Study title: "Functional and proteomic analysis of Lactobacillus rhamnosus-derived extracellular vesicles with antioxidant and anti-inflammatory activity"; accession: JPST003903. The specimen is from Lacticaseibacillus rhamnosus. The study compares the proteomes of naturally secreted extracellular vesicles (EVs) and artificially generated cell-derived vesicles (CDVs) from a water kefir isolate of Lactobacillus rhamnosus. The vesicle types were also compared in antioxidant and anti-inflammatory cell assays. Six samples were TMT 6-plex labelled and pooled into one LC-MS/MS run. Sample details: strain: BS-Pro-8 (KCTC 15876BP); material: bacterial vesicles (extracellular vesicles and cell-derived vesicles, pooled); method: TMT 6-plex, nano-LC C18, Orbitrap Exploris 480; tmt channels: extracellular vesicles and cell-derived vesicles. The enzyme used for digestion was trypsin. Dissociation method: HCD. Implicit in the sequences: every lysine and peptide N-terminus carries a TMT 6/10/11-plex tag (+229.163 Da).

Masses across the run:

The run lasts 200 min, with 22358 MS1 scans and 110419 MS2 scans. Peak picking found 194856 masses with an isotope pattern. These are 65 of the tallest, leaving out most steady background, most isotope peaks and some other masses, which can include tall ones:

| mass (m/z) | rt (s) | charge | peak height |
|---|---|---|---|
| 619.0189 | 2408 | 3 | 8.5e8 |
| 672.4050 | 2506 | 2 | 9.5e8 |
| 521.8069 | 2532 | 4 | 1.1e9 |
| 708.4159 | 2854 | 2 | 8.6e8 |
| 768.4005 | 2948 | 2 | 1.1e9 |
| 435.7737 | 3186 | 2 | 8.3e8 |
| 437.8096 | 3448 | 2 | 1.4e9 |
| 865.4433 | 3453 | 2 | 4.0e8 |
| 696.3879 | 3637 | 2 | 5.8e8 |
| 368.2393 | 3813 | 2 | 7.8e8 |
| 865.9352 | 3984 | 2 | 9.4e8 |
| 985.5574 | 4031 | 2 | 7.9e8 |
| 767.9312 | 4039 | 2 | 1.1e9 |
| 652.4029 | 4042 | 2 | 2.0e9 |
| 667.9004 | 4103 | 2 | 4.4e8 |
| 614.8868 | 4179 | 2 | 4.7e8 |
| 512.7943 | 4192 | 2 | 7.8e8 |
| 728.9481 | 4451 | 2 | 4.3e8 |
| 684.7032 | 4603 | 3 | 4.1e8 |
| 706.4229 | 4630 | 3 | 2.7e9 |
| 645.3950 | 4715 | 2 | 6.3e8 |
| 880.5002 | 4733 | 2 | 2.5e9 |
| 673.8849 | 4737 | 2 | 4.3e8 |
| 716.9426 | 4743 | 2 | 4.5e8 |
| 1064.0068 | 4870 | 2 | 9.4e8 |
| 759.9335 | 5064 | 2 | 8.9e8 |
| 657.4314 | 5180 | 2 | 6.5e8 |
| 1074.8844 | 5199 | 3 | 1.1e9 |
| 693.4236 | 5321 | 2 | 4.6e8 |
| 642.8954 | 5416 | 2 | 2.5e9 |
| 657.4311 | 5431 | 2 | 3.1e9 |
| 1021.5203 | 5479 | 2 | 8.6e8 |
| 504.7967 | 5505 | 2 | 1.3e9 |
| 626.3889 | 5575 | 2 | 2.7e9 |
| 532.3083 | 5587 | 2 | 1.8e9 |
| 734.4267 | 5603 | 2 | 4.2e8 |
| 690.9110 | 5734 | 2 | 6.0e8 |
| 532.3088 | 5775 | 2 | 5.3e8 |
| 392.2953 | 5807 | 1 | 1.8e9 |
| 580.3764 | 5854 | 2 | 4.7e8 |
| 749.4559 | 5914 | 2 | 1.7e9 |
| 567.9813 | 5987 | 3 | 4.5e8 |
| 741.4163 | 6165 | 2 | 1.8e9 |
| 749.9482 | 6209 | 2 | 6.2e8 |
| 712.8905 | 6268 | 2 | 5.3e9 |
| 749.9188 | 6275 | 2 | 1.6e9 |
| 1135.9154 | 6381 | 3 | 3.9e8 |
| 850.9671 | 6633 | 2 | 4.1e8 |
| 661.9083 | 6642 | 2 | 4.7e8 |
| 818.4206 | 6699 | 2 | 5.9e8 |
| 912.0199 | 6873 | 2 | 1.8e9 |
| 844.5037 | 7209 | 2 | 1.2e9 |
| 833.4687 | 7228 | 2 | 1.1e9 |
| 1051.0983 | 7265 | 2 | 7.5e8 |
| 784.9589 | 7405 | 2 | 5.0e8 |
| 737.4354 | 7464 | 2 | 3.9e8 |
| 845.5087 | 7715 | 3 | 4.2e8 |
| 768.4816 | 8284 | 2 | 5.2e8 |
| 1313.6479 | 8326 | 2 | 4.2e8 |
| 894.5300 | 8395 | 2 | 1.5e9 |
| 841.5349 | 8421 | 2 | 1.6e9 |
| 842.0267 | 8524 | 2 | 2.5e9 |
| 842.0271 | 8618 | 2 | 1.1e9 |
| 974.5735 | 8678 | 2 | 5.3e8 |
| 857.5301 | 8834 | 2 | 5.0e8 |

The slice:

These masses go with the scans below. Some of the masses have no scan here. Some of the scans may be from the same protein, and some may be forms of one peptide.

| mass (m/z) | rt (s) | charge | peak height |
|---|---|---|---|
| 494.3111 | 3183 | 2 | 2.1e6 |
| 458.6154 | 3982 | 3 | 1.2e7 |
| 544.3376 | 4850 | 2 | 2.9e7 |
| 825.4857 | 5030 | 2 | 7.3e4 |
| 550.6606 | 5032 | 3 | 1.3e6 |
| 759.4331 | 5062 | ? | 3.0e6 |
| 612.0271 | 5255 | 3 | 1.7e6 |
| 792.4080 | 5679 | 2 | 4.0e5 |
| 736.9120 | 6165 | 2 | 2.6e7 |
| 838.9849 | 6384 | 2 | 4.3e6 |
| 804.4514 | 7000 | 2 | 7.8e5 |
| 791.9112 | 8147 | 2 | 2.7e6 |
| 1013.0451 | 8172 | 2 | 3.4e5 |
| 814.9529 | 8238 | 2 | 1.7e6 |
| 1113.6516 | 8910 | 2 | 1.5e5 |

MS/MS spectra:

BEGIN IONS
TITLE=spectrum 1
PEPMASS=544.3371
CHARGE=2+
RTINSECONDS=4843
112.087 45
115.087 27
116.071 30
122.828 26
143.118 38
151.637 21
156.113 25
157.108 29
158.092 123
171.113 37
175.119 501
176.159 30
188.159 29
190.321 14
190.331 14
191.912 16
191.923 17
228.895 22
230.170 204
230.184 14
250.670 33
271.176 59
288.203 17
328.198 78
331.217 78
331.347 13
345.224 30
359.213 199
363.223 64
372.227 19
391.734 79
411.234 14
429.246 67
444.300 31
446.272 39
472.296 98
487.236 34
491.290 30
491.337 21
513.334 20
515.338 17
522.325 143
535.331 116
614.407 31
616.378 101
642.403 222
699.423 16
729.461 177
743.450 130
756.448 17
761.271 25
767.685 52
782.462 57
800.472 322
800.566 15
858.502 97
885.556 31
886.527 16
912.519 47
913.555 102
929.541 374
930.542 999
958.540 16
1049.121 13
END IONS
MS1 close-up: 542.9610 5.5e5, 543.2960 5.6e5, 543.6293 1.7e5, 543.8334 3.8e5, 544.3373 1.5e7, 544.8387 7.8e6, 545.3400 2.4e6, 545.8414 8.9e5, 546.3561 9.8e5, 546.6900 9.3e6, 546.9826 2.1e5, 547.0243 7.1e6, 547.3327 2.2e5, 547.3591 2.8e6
Annotation: y1 (175.119); b6 (800.472); b4 (642.403); intact tag (230.170); b1 (359.213); y7 (729.461); b5 (743.450); y1-NH3 (158.092); p-H2O(2+) (535.331); b7 (913.555); y6 (616.378); b2 (472.296); a1 (331.217); y3-NH3 (328.198); y4-NH3 (429.246); y2-NH3 (271.176); b6-H2O (782.462); imm(R-NH3) (112.087); y4 (446.272); internal AV-CO (143.118); internal AV (171.113); a7 (885.556); a2 (444.300); a4 (614.407); y3 (345.224); y1-H2O (157.108); a3 (515.338); y2 (288.203)
Proposed peptide: ELAVTGLR [high, 99%]
Source protein: CDP-diacylglycerol--glycerol-3-phosphate 3-phosphatidyltransferase (pgsA, A0A0E3CPX2)

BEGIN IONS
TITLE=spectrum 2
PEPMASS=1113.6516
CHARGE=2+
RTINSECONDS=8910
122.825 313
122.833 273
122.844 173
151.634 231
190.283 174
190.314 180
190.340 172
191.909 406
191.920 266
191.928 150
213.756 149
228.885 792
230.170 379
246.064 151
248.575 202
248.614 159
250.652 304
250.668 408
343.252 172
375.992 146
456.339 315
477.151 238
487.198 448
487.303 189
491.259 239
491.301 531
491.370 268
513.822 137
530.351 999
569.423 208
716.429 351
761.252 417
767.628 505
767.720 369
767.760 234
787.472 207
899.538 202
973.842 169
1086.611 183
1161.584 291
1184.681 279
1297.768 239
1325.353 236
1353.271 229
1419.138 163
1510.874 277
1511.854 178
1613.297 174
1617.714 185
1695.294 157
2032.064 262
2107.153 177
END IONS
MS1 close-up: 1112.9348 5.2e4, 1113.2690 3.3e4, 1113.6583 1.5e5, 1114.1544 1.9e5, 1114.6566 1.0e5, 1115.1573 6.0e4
Annotation: y3 (530.351); intact tag (230.170); y4 (716.429); b2 (456.339); b9 (1184.681); b13 (1510.874); b10 (1297.768); b3 (569.423); y5 (787.472); b6 (899.538); b1 (343.252)
Proposed peptide: LLLSNEGEVLAAAWPGK [high, 99%]
Source protein: CDP-diacylglycerol--glycerol-3-phosphate 3-phosphatidyltransferase (pgsA, A0A0E3CPX2)

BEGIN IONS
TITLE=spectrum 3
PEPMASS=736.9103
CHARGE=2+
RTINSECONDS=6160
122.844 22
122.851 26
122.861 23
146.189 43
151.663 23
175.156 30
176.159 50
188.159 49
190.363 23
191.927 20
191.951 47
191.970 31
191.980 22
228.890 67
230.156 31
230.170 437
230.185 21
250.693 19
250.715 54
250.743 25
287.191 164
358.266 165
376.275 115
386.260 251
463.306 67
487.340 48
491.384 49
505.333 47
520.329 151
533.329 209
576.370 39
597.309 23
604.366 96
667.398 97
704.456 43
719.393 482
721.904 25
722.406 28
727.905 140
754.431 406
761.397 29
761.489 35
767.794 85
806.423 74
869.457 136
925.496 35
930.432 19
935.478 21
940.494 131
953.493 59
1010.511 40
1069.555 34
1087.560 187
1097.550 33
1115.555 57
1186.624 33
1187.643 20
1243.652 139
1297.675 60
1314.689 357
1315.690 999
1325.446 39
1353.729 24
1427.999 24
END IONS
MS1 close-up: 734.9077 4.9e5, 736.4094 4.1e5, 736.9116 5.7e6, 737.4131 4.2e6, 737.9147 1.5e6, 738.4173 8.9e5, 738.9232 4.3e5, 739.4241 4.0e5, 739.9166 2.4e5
Annotation: b5 (719.393); intact tag (230.170); y5 (754.431); b2 (386.260); b3 (533.329); y8 (1087.560); a2 (358.266); b1 (287.191); y3 (520.329); p-H2O(2+) (727.905); y6 (869.457); y7 (940.494); y1 (376.275); y4 (667.398); b4 (604.366); b6 (806.423); y2 (463.306); b7 (953.493); a3 (505.333); b8 (1010.511); a4 (576.370); a7 (925.496); y8-H2O (1069.555); y9 (1186.624); b9 (1097.550); b7-H2O (935.478)
Proposed peptide: GVFADSFGSK [high, 99%]
Source protein: CDP-diacylglycerol--glycerol-3-phosphate 3-phosphatidyltransferase (pgsA, A0A0E3CPX2)

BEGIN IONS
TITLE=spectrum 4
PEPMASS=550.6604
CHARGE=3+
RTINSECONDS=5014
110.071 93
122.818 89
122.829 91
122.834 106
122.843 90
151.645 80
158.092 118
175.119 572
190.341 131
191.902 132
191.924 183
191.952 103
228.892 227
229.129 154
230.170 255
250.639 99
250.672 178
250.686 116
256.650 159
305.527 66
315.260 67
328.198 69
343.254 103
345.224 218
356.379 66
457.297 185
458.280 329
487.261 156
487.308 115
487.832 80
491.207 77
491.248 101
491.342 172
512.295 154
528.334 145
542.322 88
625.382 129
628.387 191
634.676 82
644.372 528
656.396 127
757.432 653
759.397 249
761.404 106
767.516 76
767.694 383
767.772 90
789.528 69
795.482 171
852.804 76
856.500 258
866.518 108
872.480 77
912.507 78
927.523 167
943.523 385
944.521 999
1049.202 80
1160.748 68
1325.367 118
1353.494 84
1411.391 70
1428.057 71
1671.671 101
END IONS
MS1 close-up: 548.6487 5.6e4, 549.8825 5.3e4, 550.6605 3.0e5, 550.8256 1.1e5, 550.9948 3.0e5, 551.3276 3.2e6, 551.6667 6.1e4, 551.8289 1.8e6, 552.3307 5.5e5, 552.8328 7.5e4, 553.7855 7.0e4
Annotation: y1 (175.119); intact tag (230.170); b2 (457.297); y7 (795.482); y4(2+) (256.650); y4 (512.295); b3 (528.334); y5 (625.382); b4 (656.396); y1-NH3 (158.092); y8 (866.518); b1 (343.254); imm(H) (110.071); b7 (912.507); a1 (315.260)
Proposed peptide: LNAQQAGLLHSIR [high, 99%]
Source protein: RNA methyltransferase (BWR10_07105, A0A508Z374)
Likely interfering peptide: IDGLEVAR (2+), giving y3 (345.224); b2 (458.280); b4 (628.387); y6 (644.372); b5 (757.432); y7 (759.397); b6 (856.500)

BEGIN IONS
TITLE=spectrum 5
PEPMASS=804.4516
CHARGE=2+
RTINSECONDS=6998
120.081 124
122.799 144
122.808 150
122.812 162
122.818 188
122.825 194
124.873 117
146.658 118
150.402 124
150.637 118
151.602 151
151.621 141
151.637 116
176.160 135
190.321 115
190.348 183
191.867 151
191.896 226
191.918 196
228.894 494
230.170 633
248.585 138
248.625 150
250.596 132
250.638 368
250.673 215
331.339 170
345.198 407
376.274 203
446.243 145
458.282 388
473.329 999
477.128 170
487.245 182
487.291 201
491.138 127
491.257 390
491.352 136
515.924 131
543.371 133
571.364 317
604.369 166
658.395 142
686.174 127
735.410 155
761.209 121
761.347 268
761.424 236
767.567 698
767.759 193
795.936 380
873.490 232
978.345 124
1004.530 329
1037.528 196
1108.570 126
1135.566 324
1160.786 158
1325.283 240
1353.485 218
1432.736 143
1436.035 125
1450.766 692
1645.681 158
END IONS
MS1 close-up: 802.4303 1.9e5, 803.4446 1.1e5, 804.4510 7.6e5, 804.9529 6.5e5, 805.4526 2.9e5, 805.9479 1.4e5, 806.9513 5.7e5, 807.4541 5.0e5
Annotation: y2 (473.329); intact tag (230.170); b1 (345.198); b2 (458.282); p-NH3(2+) (795.936); b7 (1004.530); b8 (1135.566); b3 (571.364); b6 (873.490); y1 (376.274); y7 (1037.528); y3 (604.369); y4 (735.410); b4 (658.395); a3 (543.371)
Proposed peptide: DLLSNTMMPK [high, 99%]
Source protein: DNA-binding protein (BWR10_07630, A0A0D6U4S3)

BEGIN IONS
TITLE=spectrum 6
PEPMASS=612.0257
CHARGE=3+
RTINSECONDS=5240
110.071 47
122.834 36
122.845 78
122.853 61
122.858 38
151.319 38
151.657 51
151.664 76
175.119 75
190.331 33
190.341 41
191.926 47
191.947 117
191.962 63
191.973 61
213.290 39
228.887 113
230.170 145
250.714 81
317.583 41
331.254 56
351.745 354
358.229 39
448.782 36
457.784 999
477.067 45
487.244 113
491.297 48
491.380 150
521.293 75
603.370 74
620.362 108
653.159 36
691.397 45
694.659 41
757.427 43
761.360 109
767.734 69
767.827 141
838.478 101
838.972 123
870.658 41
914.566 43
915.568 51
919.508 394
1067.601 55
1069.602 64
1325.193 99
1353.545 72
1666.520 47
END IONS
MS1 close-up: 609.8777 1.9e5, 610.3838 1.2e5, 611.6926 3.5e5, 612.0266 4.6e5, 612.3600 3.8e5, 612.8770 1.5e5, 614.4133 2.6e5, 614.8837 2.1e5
Annotation: y6(2+) (457.784); b7 (919.508); y4(2+) (351.745); intact tag (230.170); b4 (620.362); y1 (175.119); b3 (521.293); y6 isotope (915.568); b5 (691.397); y6 (914.566); b2 (358.229); y6-H2O(2+) (448.782)
Proposed peptide: GAYVALDPDAVKR via the M+1 peak [high, 98%]
Source protein: DNA-binding protein (BWR10_07630, A0A0D6U4S3)

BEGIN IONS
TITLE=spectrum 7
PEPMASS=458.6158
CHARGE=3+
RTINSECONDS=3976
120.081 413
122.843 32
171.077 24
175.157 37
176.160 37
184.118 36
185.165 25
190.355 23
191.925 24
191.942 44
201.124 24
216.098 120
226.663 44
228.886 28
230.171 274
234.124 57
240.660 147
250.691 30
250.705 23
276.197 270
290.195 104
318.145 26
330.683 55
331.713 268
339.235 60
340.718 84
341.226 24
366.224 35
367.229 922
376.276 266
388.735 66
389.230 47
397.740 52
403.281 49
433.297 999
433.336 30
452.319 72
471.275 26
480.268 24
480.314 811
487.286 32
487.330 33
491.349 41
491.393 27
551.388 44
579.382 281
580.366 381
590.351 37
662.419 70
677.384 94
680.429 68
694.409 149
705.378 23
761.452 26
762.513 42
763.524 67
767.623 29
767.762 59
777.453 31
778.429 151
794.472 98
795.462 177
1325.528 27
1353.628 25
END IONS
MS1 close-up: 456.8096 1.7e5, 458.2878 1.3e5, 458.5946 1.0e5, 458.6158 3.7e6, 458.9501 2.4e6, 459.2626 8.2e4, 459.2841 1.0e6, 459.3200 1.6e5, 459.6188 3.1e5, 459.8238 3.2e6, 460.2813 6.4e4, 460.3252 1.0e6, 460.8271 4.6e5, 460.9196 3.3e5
Annotation: y2 (433.297); b1 (367.229); b2 (480.314); imm(F) (120.081); y3 (580.366); b3 (579.382); intact tag (230.171); b4-H2O(2+) (331.713); y1 (376.276); y5 (795.462); y5-NH3 (778.429); y4 (694.409); b2(2+) (240.660); internal TN (216.098); b3(2+) (290.195); b5 (794.472); y4-NH3 (677.384); b4(2+) (340.718); a2 (452.319); b4-H2O (662.419); b4 (680.429); b5-H2O(2+) (388.735); a1 (339.235); b5(2+) (397.740); b5-NH3(2+) (389.230); a3 (551.388); b1(2+) (184.118); b5-NH3 (777.453); b6(2+) (471.275); internal VT (201.124)
Proposed peptide: HLVTNFGK [high, 99%]
Source protein: CDP-diacylglycerol--glycerol-3-phosphate 3-phosphatidyltransferase (pgsA, A0A0E3CPX2)

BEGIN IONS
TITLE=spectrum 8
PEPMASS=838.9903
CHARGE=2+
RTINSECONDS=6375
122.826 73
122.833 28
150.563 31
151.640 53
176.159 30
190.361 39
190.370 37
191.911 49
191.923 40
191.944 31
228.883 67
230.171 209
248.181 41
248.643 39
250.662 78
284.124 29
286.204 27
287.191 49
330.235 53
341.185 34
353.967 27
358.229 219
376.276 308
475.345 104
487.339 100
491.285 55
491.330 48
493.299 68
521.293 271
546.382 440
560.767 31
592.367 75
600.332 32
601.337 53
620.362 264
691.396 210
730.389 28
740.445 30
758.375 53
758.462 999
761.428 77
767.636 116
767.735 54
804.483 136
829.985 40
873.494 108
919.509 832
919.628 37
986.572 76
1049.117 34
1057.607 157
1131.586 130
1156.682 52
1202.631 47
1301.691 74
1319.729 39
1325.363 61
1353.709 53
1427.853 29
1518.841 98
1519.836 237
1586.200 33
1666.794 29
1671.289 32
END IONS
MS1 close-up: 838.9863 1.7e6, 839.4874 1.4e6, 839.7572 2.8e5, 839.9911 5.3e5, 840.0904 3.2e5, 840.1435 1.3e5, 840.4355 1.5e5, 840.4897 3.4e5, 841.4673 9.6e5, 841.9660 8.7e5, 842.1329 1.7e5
Annotation: y5 (758.462); b7 (919.509); y3 (546.382); y1 (376.276); b3 (521.293); b4 (620.362); b2 (358.229); b5 (691.396); intact tag (230.171); y8 (1057.607); b6 (804.483); b9 (1131.586); y6 (873.494); y2 (475.345); y7 (986.572); a4 (592.367); b11 (1301.691); a3 (493.299); a2 (330.235); y9 (1156.682); b1 (287.191); b10 (1202.631); p-H2O(2+) (829.985); y5-H2O (740.445); internal PDA (284.124)
Proposed peptide: GAYVALDPDAVK [high, 99%]
Source protein: DNA-binding protein (BWR10_07630, A0A0D6U4S3)

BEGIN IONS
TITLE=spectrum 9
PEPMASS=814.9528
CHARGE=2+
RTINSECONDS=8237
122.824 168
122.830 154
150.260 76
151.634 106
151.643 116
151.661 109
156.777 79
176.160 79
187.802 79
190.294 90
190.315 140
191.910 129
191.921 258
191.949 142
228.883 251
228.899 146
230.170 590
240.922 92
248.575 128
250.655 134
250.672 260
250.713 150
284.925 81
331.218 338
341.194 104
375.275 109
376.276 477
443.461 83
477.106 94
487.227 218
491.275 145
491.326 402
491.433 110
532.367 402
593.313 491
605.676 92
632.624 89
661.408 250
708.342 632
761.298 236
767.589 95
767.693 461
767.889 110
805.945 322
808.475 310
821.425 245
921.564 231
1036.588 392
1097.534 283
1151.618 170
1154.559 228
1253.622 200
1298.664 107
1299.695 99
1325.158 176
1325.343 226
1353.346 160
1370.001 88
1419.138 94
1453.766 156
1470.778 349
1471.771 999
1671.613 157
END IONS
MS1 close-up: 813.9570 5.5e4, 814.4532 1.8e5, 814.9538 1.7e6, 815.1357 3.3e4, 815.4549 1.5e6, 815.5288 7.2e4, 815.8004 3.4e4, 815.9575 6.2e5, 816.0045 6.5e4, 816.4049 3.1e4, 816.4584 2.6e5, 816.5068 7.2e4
Annotation: b4 (708.342); intact tag (230.170); b3 (593.313); y1 (376.276); y3 (532.367); y7 (1036.588); b1 (331.218); p-H2O(2+) (805.945); y5 (808.475); b7 (1097.534); y4 (661.408); b5 (821.425); y6 (921.564); b8 (1154.559); b9 (1253.622); y8 (1151.618)
Proposed peptide: TFDDLFEGVK [high, 99%]
Source protein: RNA methyltransferase (BWR10_07105, A0A508Z374)

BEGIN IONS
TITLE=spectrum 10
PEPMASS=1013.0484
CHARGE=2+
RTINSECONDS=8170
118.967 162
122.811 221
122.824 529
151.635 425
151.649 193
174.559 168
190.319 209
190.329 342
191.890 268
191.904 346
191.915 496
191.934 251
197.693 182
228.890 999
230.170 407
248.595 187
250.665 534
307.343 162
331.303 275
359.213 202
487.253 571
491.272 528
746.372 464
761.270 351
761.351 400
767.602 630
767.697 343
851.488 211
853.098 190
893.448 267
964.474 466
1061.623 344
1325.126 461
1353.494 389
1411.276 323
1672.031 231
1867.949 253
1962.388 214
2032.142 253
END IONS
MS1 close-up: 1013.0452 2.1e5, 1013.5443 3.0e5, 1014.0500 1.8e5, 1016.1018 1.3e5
Annotation: b7 (964.474); b5 (746.372); intact tag (230.170); y7 (1061.623); b6 (893.448); y5 (851.488); b1 (359.213)
Proposed peptide: EMGQAFAPLTTWSK [fairly high, 85%]
Source protein: RNA methyltransferase (BWR10_07105, A0A508Z374)

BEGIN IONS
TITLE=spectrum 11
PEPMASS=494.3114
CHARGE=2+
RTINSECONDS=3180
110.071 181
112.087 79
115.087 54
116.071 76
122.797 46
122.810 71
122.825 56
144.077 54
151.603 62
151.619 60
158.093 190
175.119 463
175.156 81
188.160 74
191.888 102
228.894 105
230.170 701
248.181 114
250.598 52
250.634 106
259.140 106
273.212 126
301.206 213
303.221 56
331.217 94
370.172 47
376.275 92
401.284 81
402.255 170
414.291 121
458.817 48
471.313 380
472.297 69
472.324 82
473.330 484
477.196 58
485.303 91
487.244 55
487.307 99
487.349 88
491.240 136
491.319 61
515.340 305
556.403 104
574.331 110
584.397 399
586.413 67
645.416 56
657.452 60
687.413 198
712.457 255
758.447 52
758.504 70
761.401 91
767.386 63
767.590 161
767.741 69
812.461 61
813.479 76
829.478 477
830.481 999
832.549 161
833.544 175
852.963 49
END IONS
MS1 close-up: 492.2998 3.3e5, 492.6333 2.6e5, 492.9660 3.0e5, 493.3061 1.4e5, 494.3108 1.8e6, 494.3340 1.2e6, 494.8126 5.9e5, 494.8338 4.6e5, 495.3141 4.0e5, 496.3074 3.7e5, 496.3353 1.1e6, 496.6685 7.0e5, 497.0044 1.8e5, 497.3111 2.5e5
Annotation: intact tag (230.170); y1 (175.119); b4 (584.397); b3 (471.313); b5 (712.457); b1 (301.206); y6 (687.413); y1-NH3 (158.093); a1 (273.212); b2 (414.291); y5 (574.331); y2-NH3 (259.140); a4 (556.403); p-H2O(2+) (485.303); imm(R-NH3) (112.087)
Proposed peptide: ALGIQTR [fairly high, 85%]
Source protein: RNA methyltransferase (BWR10_07105, A0A508Z374)

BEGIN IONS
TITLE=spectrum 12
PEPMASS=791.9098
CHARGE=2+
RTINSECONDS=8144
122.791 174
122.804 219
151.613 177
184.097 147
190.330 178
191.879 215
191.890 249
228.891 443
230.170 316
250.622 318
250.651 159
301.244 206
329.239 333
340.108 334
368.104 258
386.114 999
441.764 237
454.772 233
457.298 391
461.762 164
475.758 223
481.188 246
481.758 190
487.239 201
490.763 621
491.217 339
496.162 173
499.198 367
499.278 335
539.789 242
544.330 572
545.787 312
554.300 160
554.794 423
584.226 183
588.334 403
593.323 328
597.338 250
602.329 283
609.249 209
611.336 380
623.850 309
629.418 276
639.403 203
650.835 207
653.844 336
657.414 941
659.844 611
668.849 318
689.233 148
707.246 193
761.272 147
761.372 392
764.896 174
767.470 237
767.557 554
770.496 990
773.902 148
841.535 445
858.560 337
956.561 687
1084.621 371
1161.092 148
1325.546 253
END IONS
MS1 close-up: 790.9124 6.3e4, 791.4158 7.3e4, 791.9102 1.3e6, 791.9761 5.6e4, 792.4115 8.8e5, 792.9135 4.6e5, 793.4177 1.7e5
Annotation: none
Proposed peptide: unidentified

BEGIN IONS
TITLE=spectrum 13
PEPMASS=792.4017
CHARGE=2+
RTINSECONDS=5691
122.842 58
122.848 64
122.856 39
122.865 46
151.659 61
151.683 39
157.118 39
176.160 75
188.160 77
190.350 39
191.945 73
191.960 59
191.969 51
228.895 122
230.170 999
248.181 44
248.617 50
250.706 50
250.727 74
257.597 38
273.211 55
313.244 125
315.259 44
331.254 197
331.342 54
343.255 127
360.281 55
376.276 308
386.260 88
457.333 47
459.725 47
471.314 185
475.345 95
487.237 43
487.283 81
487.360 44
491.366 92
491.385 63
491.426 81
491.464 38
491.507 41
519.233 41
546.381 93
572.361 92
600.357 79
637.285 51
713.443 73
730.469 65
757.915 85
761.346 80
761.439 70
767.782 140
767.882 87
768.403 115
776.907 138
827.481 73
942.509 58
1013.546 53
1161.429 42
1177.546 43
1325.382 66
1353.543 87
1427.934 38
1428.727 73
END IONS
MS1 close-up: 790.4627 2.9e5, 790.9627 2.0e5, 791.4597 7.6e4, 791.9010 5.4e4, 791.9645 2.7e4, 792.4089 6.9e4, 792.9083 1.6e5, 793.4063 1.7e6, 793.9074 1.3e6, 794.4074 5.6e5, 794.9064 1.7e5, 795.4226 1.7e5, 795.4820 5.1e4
Annotation: none
Proposed peptide: no peptide assigned

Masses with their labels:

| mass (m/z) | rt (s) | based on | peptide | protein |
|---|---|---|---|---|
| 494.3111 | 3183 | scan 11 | ALGIQTR | RNA methyltransferase (A0A508Z374) |
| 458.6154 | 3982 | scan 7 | HLVTNFGK | pgsA |
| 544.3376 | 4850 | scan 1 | ELAVTGLR | pgsA |
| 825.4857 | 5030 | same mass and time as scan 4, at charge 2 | LNAQQAGLLHSIR | RNA methyltransferase (A0A508Z374) |
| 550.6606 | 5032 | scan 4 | LNAQQAGLLHSIR | RNA methyltransferase (A0A508Z374) |
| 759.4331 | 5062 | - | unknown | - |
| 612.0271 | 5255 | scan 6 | GAYVALDPDAVKR via the M+1 peak | DNA-binding protein (A0A0D6U4S3) |
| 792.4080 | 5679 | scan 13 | unknown | - |
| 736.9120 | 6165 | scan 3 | GVFADSFGSK | pgsA |
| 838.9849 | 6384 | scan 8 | GAYVALDPDAVK | DNA-binding protein (A0A0D6U4S3) |
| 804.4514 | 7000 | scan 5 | DLLSNTMMPK | DNA-binding protein (A0A0D6U4S3) |
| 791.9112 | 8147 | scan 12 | unknown | - |
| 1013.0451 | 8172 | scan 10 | EMGQAFAPLTTWSK | RNA methyltransferase (A0A508Z374) |
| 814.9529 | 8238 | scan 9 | TFDDLFEGVK | RNA methyltransferase (A0A508Z374) |
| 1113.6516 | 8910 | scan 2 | LLLSNEGEVLAAAWPGK | pgsA |

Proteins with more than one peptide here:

- Scans 1, 2, 3 and 7: 4 peptides of CDP-diacylglycerol--glycerol-3-phosphate 3-phosphatidyltransferase (pgsA, A0A0E3CPX2). These scans cover residues 67-74, 110-134 and 186-195 of its 197 residues.
- Scans 4, 9, 10 and 11: 4 peptides of RNA methyltransferase (BWR10_07105, A0A508Z374). These scans cover residues 23-29, 68-77, 269-281 and 321-334 of its 379 residues.
- Scans 5, 6 and 8: 3 peptides of DNA-binding protein (BWR10_07630, A0A0D6U4S3). These scans cover residues 11-20 and 46-58 of its 97 residues.